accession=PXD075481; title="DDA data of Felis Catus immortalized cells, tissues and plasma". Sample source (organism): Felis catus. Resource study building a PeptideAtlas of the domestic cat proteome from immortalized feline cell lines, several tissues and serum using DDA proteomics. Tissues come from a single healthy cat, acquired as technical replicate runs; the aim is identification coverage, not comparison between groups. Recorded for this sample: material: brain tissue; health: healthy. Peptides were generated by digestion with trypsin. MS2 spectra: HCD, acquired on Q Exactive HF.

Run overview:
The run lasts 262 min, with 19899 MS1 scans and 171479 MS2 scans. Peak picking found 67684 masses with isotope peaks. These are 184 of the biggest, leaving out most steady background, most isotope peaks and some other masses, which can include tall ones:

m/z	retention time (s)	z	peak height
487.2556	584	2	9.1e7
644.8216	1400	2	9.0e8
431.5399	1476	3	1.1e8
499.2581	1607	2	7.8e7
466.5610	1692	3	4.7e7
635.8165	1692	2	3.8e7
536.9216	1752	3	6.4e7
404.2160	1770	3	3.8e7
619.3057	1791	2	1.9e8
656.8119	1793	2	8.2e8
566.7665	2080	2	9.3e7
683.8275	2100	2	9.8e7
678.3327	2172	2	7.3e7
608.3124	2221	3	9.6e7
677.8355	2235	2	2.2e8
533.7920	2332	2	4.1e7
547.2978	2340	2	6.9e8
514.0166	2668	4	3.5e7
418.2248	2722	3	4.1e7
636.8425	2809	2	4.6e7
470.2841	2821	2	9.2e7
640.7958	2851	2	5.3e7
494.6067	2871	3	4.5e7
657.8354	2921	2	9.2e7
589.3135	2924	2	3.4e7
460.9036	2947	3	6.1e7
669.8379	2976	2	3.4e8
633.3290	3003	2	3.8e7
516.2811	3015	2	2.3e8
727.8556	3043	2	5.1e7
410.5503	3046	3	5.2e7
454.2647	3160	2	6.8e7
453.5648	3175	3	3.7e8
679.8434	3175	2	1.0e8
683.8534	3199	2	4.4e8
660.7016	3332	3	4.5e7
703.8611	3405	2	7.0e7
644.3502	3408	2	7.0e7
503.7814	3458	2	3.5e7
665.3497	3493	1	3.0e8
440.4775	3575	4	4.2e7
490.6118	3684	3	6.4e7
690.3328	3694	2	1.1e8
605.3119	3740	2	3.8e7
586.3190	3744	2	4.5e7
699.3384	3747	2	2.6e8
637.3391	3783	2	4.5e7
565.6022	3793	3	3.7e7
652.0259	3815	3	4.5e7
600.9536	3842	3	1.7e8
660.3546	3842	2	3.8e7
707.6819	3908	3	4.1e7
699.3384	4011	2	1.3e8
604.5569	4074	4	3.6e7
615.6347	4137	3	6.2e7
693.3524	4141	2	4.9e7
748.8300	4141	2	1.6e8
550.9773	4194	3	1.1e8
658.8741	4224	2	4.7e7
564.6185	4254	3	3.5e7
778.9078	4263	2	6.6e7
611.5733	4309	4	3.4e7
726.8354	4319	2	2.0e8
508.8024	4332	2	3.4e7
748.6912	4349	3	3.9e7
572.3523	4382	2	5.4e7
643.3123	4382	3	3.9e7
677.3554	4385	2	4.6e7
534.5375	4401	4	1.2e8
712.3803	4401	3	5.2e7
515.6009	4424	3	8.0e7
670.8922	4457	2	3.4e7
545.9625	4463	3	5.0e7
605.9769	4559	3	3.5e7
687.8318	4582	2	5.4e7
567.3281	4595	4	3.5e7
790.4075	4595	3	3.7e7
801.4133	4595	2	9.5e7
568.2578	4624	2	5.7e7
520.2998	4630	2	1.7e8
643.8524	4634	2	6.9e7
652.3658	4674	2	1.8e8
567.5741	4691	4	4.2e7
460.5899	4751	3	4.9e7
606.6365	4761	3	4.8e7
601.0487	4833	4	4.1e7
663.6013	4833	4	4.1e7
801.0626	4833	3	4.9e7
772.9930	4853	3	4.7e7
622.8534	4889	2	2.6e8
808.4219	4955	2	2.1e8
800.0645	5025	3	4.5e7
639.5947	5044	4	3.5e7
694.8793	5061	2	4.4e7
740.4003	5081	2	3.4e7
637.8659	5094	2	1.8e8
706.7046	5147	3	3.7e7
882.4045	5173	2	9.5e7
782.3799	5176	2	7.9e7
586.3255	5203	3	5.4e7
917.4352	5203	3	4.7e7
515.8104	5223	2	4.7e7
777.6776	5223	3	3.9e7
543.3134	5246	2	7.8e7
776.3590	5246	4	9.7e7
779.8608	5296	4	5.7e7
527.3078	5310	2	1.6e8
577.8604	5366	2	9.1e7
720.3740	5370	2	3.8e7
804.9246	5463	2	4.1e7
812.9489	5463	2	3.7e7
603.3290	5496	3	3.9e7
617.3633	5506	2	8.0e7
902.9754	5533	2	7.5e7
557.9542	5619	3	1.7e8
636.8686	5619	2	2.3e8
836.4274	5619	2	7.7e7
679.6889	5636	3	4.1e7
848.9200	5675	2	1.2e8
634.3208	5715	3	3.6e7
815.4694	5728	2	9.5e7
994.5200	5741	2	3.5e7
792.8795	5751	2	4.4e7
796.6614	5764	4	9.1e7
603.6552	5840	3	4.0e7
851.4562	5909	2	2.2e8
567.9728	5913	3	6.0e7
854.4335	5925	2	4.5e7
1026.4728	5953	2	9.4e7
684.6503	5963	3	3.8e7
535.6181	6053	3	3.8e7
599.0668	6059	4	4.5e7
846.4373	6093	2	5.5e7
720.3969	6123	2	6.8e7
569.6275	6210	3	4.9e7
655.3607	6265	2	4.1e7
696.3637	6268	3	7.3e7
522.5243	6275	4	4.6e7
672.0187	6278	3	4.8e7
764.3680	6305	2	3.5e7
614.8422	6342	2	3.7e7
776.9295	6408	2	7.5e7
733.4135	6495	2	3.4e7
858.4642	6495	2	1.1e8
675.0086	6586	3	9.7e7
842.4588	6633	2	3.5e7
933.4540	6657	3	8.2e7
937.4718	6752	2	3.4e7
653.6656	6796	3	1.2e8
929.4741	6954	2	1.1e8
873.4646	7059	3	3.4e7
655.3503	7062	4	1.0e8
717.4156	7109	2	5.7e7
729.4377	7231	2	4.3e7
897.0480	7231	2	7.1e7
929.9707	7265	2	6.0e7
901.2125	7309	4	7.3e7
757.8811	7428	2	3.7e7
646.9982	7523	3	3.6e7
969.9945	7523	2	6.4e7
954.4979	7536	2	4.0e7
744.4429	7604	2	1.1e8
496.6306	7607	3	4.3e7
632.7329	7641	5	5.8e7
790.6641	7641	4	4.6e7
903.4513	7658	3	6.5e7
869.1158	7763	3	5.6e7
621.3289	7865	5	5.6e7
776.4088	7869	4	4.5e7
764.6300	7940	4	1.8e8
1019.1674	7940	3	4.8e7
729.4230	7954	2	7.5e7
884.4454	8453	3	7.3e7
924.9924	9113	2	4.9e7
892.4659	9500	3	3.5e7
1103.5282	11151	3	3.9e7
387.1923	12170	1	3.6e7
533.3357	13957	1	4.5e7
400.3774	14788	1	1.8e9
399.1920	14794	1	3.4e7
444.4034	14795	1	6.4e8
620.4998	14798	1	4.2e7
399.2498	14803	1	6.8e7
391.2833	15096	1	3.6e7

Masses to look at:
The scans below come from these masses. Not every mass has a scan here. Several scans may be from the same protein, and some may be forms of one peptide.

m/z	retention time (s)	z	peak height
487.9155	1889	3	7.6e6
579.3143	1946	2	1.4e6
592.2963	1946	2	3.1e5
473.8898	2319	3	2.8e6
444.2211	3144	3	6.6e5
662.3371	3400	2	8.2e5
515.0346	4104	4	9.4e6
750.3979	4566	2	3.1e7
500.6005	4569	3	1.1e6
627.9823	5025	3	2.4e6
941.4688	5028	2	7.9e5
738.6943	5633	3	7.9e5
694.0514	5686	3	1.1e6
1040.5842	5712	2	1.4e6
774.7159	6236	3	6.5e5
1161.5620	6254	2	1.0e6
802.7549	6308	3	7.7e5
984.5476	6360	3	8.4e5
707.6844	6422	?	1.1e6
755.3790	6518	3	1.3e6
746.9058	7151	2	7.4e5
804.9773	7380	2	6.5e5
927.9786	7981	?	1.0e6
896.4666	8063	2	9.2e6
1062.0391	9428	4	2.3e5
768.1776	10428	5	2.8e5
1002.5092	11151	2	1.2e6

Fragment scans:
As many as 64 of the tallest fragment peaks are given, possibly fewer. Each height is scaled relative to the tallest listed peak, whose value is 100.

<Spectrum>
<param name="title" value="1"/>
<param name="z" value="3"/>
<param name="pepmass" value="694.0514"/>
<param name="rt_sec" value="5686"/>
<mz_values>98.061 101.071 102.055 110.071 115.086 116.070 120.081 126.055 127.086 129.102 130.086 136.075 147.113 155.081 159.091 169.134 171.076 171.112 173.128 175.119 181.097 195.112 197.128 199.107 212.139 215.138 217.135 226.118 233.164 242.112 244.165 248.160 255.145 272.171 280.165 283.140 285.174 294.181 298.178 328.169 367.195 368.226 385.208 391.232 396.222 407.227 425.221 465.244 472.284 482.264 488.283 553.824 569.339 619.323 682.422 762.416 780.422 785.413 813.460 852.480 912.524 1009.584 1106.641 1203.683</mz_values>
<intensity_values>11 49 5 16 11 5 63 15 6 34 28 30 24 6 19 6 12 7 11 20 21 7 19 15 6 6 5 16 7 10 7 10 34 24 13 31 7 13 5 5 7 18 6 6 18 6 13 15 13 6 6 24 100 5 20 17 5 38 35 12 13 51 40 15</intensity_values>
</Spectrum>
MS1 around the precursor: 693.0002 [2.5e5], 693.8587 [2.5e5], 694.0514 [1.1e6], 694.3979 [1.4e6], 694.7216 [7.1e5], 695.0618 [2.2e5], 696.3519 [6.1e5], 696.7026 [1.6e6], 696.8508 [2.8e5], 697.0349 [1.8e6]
Possible peptides:
1. GPQLPTVSPPPPVMIPTVPR (confidence 99%)
Interpreted peaks: immonium Q at 101.071, a2 at 127.086, b2 at 155.081, PV-28 internal at 169.134, PT-28 internal at 171.112, y1 at 175.119, PT-18 internal at 181.097, PP internal at 195.112, PV internal at 197.128, PT internal at 199.107, PQ internal at 226.118, a3 at 255.145, y2 at 272.171, PTV-18 internal at 280.165, b3 at 283.140, y5^2 at 285.174, PPV internal at 294.181, PTV internal at 298.178, PVM internal at 328.169, a4 at 368.226, PTVS internal at 385.208, PPPV internal at 391.232, b4 at 396.222, PPVM internal at 425.221, y4 at 472.284, PPPPV internal at 488.283, y10^2 at 553.824, y5 at 569.339, PPPPVM internal at 619.323, y6 at 682.422, b8-18 at 762.416, b8 at 780.422, y7 at 813.460, y8 at 912.524, y9 at 1009.584, y10 at 1106.641, y11 at 1203.683

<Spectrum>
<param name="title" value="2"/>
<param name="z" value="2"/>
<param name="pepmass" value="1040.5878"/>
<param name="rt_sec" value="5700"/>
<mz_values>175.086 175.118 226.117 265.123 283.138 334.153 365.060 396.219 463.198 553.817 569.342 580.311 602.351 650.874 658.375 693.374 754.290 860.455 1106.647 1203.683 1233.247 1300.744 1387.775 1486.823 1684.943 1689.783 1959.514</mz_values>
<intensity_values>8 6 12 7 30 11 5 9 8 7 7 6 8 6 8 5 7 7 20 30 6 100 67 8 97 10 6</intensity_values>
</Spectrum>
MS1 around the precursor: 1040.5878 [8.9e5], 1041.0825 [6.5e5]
The same neutral mass as scan 1, in a different charge state and at about the same time. Recurring here: that scan's b3, b4, y1, y5, y10, y10^2 and y11.
Possible peptides:
1. GPQLPTVSPPPPVMIPTVPR (confidence 90%)
Interpreted peaks: y1 at 175.118, PQ internal at 226.117, b3 at 283.138, b4 at 396.219, y10^2 at 553.817, y5 at 569.342, y11^2 at 602.351, y12^2 at 650.874, b9-17 at 860.455, y10 at 1106.647, y11 at 1203.683, y12 at 1300.744, y13 at 1387.775, y14 at 1486.823, y16 at 1684.943

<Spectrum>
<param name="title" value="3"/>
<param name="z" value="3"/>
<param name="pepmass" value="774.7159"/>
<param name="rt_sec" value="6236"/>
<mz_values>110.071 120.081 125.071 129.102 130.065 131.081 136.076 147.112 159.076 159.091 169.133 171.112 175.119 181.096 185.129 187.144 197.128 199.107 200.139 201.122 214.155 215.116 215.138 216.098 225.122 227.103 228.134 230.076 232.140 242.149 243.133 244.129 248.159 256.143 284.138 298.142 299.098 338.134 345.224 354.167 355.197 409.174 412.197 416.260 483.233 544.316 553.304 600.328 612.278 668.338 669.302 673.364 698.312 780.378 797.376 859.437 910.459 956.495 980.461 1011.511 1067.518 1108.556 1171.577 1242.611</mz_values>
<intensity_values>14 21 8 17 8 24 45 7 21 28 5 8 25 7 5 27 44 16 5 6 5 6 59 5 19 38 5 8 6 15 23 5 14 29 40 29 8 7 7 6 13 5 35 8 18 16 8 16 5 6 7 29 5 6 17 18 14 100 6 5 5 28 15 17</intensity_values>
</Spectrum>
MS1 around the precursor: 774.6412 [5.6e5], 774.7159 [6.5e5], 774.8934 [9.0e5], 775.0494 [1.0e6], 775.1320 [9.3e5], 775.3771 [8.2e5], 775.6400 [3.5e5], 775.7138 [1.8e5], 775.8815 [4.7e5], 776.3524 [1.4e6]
Possible peptides:
1. ELEPEAPWQASQPWEQALGR (confidence 99%)
Interpreted peaks: immonium W at 159.091, y1 at 175.119, y2-17 at 215.116, a2 at 215.138, b2-18 at 225.122, y2 at 232.140, ALG internal at 242.149, b2 at 243.133, y3 at 345.224, b3-18 at 354.167, PWQ internal at 412.197, y4 at 416.260, APWQ internal at 483.233, y5 at 544.316, PWEQA internal at 612.278, b6 at 669.302, y6 at 673.364, y7 at 859.437, y8 at 956.495, y9-17 at 1067.518, y10 at 1171.577, y11 at 1242.611

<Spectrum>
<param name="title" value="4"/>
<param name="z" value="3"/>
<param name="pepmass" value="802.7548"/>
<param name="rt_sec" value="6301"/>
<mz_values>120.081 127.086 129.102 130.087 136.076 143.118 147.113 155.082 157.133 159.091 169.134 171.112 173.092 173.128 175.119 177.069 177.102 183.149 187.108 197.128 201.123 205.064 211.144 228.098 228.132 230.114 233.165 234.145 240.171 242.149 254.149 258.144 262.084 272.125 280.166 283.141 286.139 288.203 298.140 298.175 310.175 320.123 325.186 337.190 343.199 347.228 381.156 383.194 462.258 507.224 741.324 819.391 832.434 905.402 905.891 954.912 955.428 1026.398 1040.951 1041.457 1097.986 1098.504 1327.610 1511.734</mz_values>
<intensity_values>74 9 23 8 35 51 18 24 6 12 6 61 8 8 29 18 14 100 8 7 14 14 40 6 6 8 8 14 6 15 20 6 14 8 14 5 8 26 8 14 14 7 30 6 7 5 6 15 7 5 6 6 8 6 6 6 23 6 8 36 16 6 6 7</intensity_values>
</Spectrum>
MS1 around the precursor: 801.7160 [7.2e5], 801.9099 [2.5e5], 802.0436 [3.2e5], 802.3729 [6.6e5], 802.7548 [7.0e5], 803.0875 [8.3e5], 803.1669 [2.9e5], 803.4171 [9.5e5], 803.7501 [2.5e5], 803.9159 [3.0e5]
Possible peptides:
1. AVATVGPISVAIDAGHQSFQFYK (confidence 90%)
Interpreted peaks: immonium F at 120.081, y1-18 at 129.102, y1-17 at 130.087, immonium Y at 136.076, a2 at 143.118, y1 at 147.113, b2 at 171.112, b3 at 242.149, VGP internal at 254.149, TVG internal at 258.144, PIS-18 internal at 280.166, PIS internal at 298.175, y2 at 310.175, b4-18 at 325.186, b4 at 343.199, y6 at 819.391, y11 at 1327.610, y13 at 1511.734

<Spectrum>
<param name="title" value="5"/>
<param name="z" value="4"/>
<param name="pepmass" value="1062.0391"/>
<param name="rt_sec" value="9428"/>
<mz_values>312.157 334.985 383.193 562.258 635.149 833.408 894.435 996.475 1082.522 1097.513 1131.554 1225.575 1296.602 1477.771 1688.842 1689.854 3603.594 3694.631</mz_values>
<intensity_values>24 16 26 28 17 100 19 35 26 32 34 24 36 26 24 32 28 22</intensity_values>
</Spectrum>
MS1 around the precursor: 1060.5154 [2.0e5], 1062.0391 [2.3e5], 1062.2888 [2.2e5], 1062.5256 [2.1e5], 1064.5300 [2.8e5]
Possible peptides:
1. RC(cam)PHPLTFDVSNPLHLDYVVAAANLFAQTYGLTGSQDR via the M+1 peak (confidence 50%)
2. RC(cam)PHPLTFDVSNPLHLDYVVAAAN(deam)LFAQTYGLTGSQDR (confidence 5%)
Deamidation and a 13C precursor both add about 1 Da.
Interpreted peaks for the leading candidate: y5 at 562.258, y8 at 833.408, y9 at 996.475, y10 at 1097.513, b19^2 at 1131.554, y11 at 1225.575, y12 at 1296.602

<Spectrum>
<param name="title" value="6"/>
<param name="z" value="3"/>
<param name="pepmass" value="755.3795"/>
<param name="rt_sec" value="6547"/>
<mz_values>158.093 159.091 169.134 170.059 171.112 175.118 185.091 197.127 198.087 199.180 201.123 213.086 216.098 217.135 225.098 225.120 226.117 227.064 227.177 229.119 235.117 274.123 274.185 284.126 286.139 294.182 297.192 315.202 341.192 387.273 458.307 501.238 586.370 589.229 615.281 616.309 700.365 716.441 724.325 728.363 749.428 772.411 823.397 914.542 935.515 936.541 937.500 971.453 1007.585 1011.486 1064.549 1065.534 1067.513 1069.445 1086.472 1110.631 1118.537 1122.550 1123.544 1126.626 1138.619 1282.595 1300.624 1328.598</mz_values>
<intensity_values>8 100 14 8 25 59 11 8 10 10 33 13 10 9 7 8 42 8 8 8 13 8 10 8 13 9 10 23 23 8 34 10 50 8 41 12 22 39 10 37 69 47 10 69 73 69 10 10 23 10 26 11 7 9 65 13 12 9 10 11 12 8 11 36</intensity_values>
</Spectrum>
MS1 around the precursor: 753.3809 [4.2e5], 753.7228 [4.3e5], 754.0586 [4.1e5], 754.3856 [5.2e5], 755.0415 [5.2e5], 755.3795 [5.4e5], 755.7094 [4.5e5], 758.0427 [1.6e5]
Possible peptides:
1. SREQNLQDDLEWYQALVR via the M+1 peak (confidence 99%)
Interpreted peaks: y1-17 at 158.093, immonium W at 159.091, y1 at 175.118, DL-28 internal at 201.123, DL internal at 229.119, y2 at 274.185, y3 at 387.273, y4 at 458.307, b4 at 501.238, y5 at 586.370, b5 at 615.281, b6 at 728.363, y6 at 749.428, y7 at 935.515, b8 at 971.453, y8 at 1064.549, b9-17 at 1069.445, b9 at 1086.472, b11 at 1328.598

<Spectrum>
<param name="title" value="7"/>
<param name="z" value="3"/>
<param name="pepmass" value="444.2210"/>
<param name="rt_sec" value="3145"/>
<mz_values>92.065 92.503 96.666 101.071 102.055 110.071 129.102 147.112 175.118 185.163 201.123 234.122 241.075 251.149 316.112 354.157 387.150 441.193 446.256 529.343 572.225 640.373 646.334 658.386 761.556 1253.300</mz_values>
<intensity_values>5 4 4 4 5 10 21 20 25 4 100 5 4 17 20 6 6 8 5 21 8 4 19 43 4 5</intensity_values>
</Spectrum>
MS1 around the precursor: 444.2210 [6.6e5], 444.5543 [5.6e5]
Possible peptides:
1. LHCSMLAEDAIK (confidence 99%)
Interpreted peaks: immonium E at 102.055, immonium H at 110.071, y1-18 at 129.102, y1 at 147.112, b2 at 251.149, AED internal at 316.112, b3 at 354.157, AEDA internal at 387.150, b4 at 441.193, y4 at 446.256, b5 at 572.225, y6 at 646.334

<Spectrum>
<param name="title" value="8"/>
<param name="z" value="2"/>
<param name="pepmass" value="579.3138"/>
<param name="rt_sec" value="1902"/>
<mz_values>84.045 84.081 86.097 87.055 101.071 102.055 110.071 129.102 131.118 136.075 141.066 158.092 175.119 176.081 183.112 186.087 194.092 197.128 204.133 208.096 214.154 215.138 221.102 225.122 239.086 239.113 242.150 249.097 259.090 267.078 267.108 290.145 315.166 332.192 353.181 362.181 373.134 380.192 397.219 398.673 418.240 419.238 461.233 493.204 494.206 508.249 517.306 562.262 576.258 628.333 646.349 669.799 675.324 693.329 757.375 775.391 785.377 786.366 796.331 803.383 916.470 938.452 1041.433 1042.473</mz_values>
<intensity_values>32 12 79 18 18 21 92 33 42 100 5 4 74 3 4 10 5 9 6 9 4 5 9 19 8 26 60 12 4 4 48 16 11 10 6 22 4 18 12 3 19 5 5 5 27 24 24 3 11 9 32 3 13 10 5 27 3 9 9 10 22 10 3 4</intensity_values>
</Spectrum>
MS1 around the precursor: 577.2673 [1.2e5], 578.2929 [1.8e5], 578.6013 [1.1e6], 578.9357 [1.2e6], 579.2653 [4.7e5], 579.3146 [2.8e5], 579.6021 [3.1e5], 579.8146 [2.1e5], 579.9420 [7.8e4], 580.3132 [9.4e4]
Possible peptides:
1. LQIQVDEQGK (confidence 99%)
Interpreted peaks: immonium E-18 at 84.045, immonium K-17 at 84.081, immonium L/I at 86.097, immonium Q at 101.071, immonium E at 102.055, y1-18 at 129.102, y2 at 204.133, a2 at 214.154, b2-17 at 225.122, b2 at 242.150, y3-17 at 315.166, y3 at 332.192, DEQ internal at 373.134, y4 at 461.233, y5 at 576.258, y6 at 675.324, y7-18 at 785.377, y7-17 at 786.366, y7 at 803.383, y8 at 916.470

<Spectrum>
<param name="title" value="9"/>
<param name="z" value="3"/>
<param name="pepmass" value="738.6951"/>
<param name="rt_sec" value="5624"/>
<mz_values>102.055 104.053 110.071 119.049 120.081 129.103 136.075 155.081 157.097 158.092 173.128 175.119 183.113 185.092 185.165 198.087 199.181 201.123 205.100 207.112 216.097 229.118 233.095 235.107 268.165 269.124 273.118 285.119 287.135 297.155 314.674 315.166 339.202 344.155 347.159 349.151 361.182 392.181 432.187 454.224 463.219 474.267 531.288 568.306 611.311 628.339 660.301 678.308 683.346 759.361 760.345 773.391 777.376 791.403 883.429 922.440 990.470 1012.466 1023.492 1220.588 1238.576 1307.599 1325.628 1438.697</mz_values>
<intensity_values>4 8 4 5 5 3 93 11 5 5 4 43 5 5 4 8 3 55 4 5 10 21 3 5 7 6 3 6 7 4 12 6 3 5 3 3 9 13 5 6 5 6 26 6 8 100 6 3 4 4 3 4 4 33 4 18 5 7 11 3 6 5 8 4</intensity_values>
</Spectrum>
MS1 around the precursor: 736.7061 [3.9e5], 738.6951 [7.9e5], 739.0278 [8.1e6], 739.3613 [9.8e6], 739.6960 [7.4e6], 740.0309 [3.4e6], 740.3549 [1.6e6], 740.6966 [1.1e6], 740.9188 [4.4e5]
Possible peptides:
1. DRVSPGAAEEVLPEWASC(cam)LK (confidence 90%)
Interpreted peaks: immonium E at 102.055, y1-18 at 129.103, b7 at 683.346, b9 at 883.429, y17^2 at 922.440, y8 at 990.470, b10 at 1012.466
Probable second peptide in the scan: DLYANTVLSGGTTMYPGIADR, 3+, precursor 739.03. Ions: y1 at 175.119, b2 at 229.118, y3 at 361.182, b3 at 392.181, b4 at 463.219, y4 at 474.267, y5 at 531.288, y6 at 628.339, b6 at 678.308, b7 at 777.376, y7 at 791.403, y9 at 1023.492, y12 at 1238.576, y14 at 1438.697

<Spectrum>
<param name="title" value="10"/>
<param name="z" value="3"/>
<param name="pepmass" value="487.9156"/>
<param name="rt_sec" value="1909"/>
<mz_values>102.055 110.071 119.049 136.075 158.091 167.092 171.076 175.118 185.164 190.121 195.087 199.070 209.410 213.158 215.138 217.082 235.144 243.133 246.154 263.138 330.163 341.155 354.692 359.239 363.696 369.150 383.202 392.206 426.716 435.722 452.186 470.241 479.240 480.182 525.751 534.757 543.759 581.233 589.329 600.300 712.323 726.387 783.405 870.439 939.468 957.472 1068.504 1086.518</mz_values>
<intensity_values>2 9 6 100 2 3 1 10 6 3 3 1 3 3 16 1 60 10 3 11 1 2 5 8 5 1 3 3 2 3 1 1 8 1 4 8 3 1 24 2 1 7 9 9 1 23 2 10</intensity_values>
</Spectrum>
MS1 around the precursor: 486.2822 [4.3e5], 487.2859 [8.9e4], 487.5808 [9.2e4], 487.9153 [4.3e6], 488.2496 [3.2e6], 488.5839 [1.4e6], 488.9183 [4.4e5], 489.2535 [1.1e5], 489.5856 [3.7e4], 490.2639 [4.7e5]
Possible peptides:
1. YVIESSGHTELAR (confidence 99%)
Interpreted peaks: immonium E at 102.055, immonium H at 110.071, immonium Y at 136.075, y1-17 at 158.091, GH-28 internal at 167.092, y1 at 175.118, VI-28 internal at 185.164, GH internal at 195.087, ES-18 internal at 199.070, VI internal at 213.158, IE-28 internal at 215.138, ES internal at 217.082, a2 at 235.144, IE internal at 243.133, y2 at 246.154, b2 at 263.138, IES internal at 330.163, y6-18^2 at 354.692, y3 at 359.239, y6^2 at 363.696, SSGH internal at 369.150, y7-18^2 at 383.202, y7^2 at 392.206, y8-18^2 at 426.716, y8^2 at 435.722, y9-18^2 at 470.241, y9^2 at 479.240, y10-18^2 at 534.757, y10^2 at 543.759, y5 at 589.329, y11^2 at 600.300, y6 at 726.387, y7 at 783.405, y8 at 870.439, y9-18 at 939.468, y9 at 957.472, y10-18 at 1068.504, y10 at 1086.518

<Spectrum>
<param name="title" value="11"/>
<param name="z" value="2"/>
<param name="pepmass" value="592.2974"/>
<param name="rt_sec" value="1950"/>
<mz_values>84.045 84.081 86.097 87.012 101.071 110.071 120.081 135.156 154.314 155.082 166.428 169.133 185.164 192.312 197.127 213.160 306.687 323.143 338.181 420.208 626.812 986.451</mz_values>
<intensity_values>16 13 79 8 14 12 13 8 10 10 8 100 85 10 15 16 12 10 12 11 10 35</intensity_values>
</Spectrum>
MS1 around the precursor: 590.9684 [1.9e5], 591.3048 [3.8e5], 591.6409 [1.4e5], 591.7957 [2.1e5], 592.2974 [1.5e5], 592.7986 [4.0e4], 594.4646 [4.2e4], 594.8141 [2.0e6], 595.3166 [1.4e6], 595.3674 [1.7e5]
Possible peptides: no reliable match

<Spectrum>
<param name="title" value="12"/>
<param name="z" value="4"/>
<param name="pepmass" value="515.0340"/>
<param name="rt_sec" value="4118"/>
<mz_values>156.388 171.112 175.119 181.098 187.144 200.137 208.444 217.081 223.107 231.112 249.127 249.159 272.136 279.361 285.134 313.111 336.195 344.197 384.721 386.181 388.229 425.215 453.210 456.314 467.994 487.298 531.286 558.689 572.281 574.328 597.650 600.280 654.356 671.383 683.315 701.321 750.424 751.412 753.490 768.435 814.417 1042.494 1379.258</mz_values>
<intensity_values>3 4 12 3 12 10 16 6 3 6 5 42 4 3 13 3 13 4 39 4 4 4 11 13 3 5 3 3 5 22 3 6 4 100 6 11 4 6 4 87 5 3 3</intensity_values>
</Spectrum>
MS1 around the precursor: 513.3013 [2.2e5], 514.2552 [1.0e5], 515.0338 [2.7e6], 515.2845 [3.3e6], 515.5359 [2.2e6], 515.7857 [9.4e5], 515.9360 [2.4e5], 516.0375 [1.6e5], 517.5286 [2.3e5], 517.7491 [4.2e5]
Possible peptides:
1. LYSEVHFTLAKPPSVVNR (confidence 90%)
Interpreted peaks: y1 at 175.119, AK internal at 200.137, SE internal at 217.081, a2 at 249.159, y2-17 at 272.136, HF internal at 285.134, y6^2 at 336.195, y7^2 at 384.721, HFT internal at 386.181, y3 at 388.229, SEVH internal at 453.210, y4 at 487.298, y5 at 574.328, y6-17 at 654.356, y6 at 671.383, y7-18 at 750.424, y7-17 at 751.412, y7 at 768.435

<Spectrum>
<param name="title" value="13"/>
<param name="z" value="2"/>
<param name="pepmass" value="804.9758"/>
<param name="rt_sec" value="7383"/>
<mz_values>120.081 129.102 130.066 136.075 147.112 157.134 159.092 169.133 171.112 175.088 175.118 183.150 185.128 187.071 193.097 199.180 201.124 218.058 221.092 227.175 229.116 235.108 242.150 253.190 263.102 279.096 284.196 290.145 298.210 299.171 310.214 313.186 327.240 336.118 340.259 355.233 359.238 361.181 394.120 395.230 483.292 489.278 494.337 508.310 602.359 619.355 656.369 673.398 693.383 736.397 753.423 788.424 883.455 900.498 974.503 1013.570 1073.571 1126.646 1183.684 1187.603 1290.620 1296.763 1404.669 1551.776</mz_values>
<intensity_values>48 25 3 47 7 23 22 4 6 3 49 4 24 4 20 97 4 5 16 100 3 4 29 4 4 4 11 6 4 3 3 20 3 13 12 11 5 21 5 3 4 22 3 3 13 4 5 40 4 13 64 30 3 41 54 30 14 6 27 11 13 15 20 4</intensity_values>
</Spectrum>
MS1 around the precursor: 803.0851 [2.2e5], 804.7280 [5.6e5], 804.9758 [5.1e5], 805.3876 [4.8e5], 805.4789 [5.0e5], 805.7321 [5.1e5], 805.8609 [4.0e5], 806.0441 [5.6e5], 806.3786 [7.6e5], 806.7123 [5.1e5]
Possible peptides:
1. ALQLGLLFPPAEALR (confidence 99%)
Interpreted peaks: immonium F at 120.081, a2 at 157.134, y1 at 175.118, b2 at 185.128, LGL internal at 284.196, QLG internal at 299.171, b3 at 313.186, LQL internal at 355.233, y3 at 359.238, b5 at 483.292, y6 at 656.369, y7-17 at 736.397, y7 at 753.423, y8-17 at 883.455, y8 at 900.498, y9 at 1013.570, y10 at 1126.646, y11 at 1183.684, y12 at 1296.763

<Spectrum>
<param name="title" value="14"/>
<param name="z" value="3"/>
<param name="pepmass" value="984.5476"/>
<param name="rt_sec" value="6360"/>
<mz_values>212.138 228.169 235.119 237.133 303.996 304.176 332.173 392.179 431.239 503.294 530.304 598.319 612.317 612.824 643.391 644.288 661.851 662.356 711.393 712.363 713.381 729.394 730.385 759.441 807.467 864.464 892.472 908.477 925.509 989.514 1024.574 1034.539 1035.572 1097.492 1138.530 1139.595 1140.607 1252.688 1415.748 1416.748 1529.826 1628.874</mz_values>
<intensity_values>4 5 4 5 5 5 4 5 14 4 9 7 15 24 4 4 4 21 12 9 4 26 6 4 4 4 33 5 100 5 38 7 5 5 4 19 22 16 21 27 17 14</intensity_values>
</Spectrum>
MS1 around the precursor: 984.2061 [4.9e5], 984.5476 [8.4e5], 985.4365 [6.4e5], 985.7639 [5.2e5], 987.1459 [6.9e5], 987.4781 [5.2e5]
Possible peptides:
1. KVTASEYLPPHVVIYIDVPVPEIQSR via the M+2 peak (confidence 99%)
Interpreted peaks: b2 at 228.169, PH internal at 235.119, HV internal at 237.133, PPH internal at 332.173, YID internal at 392.179, PPHV internal at 431.239, y4 at 503.294, PPHVV internal at 530.304, b6-18 at 598.319, b11^2 at 612.317, PPHVVI internal at 643.391, b12^2 at 661.851, b12^2+i at 662.356, b13^2 at 711.393, y6-17 at 712.363, y6 at 729.394, b8 at 892.472, y8-17 at 908.477, y8 at 925.509, b9 at 989.514, y9 at 1024.574, y10 at 1139.595, y10+i at 1140.607, y11 at 1252.688, y12 at 1415.748, y12+i at 1416.748

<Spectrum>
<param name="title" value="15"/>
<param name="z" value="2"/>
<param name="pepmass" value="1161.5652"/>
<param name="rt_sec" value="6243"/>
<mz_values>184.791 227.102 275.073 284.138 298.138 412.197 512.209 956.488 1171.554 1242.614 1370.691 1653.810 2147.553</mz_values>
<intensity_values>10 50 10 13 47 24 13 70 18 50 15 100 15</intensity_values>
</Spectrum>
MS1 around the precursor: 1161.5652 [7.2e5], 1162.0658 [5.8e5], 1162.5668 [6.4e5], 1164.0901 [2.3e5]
Possible peptides:
1. ELEPEAPWQASQPWEQALGR (confidence 60%)
Interpreted peaks: EP internal at 227.102, PW internal at 284.138, PEA internal at 298.138, PWQ internal at 412.197, y8 at 956.488, y11 at 1242.614, y12 at 1370.691, y14 at 1653.810

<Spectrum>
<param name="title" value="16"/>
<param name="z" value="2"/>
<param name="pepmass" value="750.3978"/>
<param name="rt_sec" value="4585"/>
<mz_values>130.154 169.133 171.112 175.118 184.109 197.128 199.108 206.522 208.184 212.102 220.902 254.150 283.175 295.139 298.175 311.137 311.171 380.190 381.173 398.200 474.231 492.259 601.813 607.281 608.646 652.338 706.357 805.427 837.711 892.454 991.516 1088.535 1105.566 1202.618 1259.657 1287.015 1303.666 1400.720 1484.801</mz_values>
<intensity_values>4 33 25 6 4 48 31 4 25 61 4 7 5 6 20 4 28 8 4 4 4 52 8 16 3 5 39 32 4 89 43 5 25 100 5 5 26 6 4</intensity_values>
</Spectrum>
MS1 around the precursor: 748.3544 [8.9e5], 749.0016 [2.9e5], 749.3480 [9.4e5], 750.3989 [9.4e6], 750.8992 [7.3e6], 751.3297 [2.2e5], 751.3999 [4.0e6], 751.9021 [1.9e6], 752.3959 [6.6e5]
Possible peptides:
1. VPTPNVSVVDLTCR (confidence 99%)
Interpreted peaks: a2 at 169.133, PT-28 internal at 171.112, y1 at 175.118, PN-28 internal at 184.109, b2 at 197.128, PT internal at 199.108, PN internal at 212.102, b3 at 298.175, PNV internal at 311.171, PNVS internal at 398.200, y4 at 492.259, y11^2 at 601.813, y5 at 607.281, y12^2 at 652.338, y6 at 706.357, y7 at 805.427, y8 at 892.454, y9 at 991.516, y10-17 at 1088.535, y10 at 1105.566, y11 at 1202.618, y12 at 1303.666, y13 at 1400.720

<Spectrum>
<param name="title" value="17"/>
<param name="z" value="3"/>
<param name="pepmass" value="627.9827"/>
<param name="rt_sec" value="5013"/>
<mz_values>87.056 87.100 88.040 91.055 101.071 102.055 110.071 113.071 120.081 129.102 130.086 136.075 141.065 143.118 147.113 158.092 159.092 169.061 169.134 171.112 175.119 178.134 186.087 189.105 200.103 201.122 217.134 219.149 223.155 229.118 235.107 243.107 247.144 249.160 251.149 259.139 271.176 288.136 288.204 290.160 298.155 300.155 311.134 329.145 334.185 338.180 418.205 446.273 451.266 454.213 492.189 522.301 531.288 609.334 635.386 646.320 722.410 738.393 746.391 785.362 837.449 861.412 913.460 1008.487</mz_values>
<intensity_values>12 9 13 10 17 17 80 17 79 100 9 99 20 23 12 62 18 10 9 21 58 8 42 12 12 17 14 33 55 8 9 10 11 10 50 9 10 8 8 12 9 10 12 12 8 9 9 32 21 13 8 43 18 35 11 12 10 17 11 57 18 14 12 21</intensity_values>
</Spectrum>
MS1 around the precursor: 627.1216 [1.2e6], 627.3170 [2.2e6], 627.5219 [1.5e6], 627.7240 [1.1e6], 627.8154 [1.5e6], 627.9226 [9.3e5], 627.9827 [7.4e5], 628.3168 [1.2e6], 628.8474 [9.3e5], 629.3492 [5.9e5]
Possible peptides:
1. NAGIEAQVWKPSFC(cam)FK (confidence 90%)
Interpreted peaks: a1 at 87.056, immonium Q at 101.071, immonium E at 102.055, immonium F at 120.081, y1-18 at 129.102, y1-17 at 130.086, y1 at 147.113, a2 at 158.092, immonium W at 159.092, b2-17 at 169.061, b2 at 186.087, b3 at 243.107, GIE internal at 300.155, EAQ-18 internal at 311.134, EAQ internal at 329.145, b4-18 at 338.180, y3 at 454.213, PSFC(cam) internal at 492.189, y6 at 785.362, y7 at 913.460

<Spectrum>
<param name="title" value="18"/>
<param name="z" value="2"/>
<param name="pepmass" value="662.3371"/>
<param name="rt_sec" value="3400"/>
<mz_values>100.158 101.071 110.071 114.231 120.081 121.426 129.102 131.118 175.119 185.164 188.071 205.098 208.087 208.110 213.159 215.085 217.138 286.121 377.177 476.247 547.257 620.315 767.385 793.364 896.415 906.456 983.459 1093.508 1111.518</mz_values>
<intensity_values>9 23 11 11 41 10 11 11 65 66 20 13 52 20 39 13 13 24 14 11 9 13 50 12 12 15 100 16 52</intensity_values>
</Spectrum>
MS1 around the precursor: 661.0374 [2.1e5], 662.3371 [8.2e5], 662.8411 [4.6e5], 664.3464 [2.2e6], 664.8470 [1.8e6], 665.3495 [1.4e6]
Possible peptides:
1. VLQSEFC(cam)TAIR (confidence 99%)
Interpreted peaks: immonium Q at 101.071, immonium F at 120.081, y1 at 175.119, a2 at 185.164, b2 at 213.159, y9-18^2 at 547.257, y5 at 620.315, y6 at 767.385, y8 at 983.459, y9-18 at 1093.508, y9 at 1111.518

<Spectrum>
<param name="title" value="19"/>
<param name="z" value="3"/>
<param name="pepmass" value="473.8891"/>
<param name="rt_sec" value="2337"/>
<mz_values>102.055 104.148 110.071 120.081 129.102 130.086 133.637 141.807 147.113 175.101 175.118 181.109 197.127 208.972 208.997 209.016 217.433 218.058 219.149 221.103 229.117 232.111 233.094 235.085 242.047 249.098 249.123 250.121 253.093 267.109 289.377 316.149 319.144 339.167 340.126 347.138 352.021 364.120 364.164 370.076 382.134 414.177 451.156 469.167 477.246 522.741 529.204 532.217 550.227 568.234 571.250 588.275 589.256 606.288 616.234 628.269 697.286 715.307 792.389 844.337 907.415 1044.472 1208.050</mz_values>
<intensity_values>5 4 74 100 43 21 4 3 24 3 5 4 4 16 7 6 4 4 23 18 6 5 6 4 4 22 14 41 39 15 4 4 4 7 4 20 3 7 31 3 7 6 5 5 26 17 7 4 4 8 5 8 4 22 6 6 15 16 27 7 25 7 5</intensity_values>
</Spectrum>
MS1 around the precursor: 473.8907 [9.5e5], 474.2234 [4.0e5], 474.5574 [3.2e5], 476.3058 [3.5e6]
Possible peptides:
1. VFEHDSVELNCK (confidence 99%)
Interpreted peaks: immonium E at 102.055, immonium H at 110.071, immonium F at 120.081, y1-18 at 129.102, y1-17 at 130.086, y1 at 147.113, NC internal at 218.058, a2 at 219.149, VE internal at 229.117, y2-18 at 232.111, y2-17 at 233.094, EH-18 internal at 249.098, y2 at 250.121, HD internal at 253.093, EH internal at 267.109, SVE internal at 316.149, HDS internal at 340.126, y3-17 at 347.138, y3 at 364.164, EHD internal at 382.134, FEH internal at 414.177, EHDS internal at 469.167, y4 at 477.246, y9^2 at 522.741, FEHD internal at 529.204, y5-18 at 588.275, y5-17 at 589.256, y5 at 606.288, b5 at 628.269, b6-18 at 697.286, b6 at 715.307, y7 at 792.389, y8 at 907.415, y9 at 1044.472

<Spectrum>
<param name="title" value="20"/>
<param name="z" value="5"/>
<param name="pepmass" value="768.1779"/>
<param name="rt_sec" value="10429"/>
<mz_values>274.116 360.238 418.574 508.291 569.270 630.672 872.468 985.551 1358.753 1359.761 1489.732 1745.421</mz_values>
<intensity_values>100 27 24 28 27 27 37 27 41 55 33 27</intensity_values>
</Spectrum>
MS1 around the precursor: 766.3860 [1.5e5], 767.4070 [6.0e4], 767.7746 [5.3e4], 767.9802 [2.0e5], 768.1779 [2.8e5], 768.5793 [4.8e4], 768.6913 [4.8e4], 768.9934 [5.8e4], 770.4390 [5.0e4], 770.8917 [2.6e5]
Possible peptides:
1. SWYDSPTFVEDLEHLYHQVEPLYLNLHAYVR via the M+3 peak (confidence 30%)
2. AM(ox)YEMPTLEHDLEQLYQELQPLYLNLHAYVR (confidence 25%)
Different peptides fit this precursor.
Interpreted peaks for the leading candidate: b2 at 274.116, y4 at 508.291, y7 at 872.468, y8 at 985.551, y11 at 1358.753, y11+i at 1359.761

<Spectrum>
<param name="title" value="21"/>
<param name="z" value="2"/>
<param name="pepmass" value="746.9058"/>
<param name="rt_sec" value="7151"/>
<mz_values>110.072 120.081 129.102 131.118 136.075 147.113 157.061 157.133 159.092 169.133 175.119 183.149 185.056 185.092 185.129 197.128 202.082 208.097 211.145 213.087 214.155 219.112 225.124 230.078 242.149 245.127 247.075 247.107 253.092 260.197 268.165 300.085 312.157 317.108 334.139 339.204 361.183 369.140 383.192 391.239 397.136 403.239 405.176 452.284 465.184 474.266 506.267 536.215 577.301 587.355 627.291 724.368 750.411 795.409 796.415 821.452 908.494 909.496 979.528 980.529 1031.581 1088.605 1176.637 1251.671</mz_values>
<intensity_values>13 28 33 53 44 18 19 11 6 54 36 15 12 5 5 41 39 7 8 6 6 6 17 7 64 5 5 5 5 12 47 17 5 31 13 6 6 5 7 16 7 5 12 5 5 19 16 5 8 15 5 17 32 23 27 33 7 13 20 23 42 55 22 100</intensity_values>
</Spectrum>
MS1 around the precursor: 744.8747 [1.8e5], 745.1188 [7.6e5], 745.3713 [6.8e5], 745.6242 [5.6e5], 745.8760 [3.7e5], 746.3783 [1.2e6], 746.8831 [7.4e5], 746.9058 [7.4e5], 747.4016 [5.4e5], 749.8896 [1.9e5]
Possible peptides:
1. LQYGPLAYILGER (confidence 99%)
Interpreted peaks: immonium Y at 136.075, y1 at 175.119, a2 at 214.155, b2-17 at 225.124, b2 at 242.149, GPL internal at 268.165, GPLA internal at 339.204, y3 at 361.183, y4 at 474.266, y5 at 587.355, y6 at 750.411, y7 at 821.452, y9 at 1031.581, y10 at 1088.605, y11 at 1251.671

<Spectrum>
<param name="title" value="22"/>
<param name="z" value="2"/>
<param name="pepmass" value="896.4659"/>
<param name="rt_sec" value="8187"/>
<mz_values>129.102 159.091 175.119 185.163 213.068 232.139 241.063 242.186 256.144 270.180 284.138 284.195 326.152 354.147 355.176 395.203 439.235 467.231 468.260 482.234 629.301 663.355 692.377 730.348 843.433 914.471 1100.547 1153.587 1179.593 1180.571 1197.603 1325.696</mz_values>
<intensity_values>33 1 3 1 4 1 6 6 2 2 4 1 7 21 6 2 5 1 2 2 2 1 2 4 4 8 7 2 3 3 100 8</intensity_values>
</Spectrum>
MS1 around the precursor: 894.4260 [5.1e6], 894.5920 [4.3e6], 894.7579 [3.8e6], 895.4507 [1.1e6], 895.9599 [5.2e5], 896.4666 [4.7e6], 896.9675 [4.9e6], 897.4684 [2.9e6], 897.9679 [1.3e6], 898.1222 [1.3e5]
Possible peptides: no confident match

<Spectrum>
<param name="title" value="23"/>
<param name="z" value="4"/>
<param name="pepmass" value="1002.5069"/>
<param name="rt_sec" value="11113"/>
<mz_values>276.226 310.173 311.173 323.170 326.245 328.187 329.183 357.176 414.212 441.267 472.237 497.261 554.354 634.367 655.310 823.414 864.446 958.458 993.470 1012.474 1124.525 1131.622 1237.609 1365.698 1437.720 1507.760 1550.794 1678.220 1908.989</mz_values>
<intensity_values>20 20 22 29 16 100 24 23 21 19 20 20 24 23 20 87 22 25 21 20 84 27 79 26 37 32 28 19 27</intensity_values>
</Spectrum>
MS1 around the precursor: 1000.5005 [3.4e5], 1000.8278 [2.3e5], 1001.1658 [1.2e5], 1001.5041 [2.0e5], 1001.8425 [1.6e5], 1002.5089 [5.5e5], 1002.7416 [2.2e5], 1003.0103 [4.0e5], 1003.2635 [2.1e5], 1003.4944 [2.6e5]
Possible peptides:
1. WVQTLSDQVQEEVLNTQVTQELTVLMEETMKEVK via the M+1 peak (confidence 70%)
2. WVQTLSDQVQEEVLN(deam)TQVTQELTVLMEETMKEVK (confidence 10%)
Deamidation and a 13C precursor both add about 1 Da.
Interpreted peaks for the leading candidate: VQE internal at 357.176, b3 at 414.212, TQEL internal at 472.237, y5 at 634.367, y7 at 864.446, b8 at 958.458, y9 at 1124.525, y10 at 1237.609, y12 at 1437.720, y13 at 1550.794

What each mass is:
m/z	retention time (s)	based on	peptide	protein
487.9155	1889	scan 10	YVIESSGHTELAR	SYNPO
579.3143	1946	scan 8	LQIQVDEQGK	ISCU
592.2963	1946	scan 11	no label	-
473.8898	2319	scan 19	VFEHDSVELNCK	ESD
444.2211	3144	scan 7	LHCSMLAEDAIK	ISCU
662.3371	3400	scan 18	VLQSEFC(cam)TAIR	LIN7A
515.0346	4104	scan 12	LYSEVHFTLAKPPSVVNR	SYNPO
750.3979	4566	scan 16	VPTPNVSVVDLTCR	GAPDH
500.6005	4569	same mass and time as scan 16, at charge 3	VPTPNVSVVDLTCR	GAPDH
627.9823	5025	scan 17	NAGIEAQVWKPSFC(cam)FK	SYNPO
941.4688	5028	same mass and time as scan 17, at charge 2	NAGIEAQVWKPSFC(cam)FK	SYNPO
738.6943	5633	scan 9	DRVSPGAAEEVLPEWASC(cam)LK	SYNPO
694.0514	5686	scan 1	GPQLPTVSPPPPVMIPTVPR	MAP6
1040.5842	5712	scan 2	GPQLPTVSPPPPVMIPTVPR	MAP6
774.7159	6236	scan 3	ELEPEAPWQASQPWEQALGR	NOP53
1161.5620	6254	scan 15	ELEPEAPWQASQPWEQALGR (uncertain)	NOP53, if the peptide is right
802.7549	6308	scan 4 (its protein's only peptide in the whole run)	AVATVGPISVAIDAGHQSFQFYK	Cathepsin L1 (A0ABI7WP54) (rests on one peptide)
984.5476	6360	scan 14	KVTASEYLPPHVVIYIDVPVPEIQSR via the M+2 peak	NDUFA10
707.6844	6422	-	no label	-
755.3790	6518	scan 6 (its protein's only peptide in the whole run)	SREQNLQDDLEWYQALVR via the M+1 peak	GPR158 (rests on one peptide)
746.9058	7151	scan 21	LQYGPLAYILGER	NDUFA10
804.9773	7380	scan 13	ALQLGLLFPPAEALR	ECI1
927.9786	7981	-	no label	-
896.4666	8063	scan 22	no label	-
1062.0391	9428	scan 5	RC(cam)PHPLTFDVSNPLHLDYVVAAANLFAQTYGLTGSQDR via the M+1 peak (uncertain)	UBA1, if the peptide is right
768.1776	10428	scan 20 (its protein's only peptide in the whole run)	SWYDSPTFVEDLEHLYHQVEPLYLNLHAYVR via the M+3 peak (only a guess)	ACE, if the peptide is right (rests on one peptide)
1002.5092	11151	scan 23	WVQTLSDQVQEEVLNTQVTQELTVLMEETMKEVK via the M+1 peak (uncertain)	NOP53, if the peptide is right

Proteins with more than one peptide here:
- Scans 7 and 8: 2 peptides of NIF system FeS cluster assembly NifU N-terminal domain-containing protein (ISCU, A0ABI8A874). These scans cover residues 49-58 and 110-121 of its 141 residues.
- Scans 9, 10, 12 and 17: 4 peptides of Synaptopodin (SYNPO, A0ABI7YFN8). These scans cover residues 217-234, 434-453, 490-502 and 665-680 of its 680 residues.
- Scans 14 and 21: 2 peptides of NADH dehydrogenase [ubiquinone] 1 alpha subcomplex subunit 10, mitochondrial (NDUFA10, A0ABI7X5N5). These scans cover residues 36-48 and 192-217 of its 455 residues.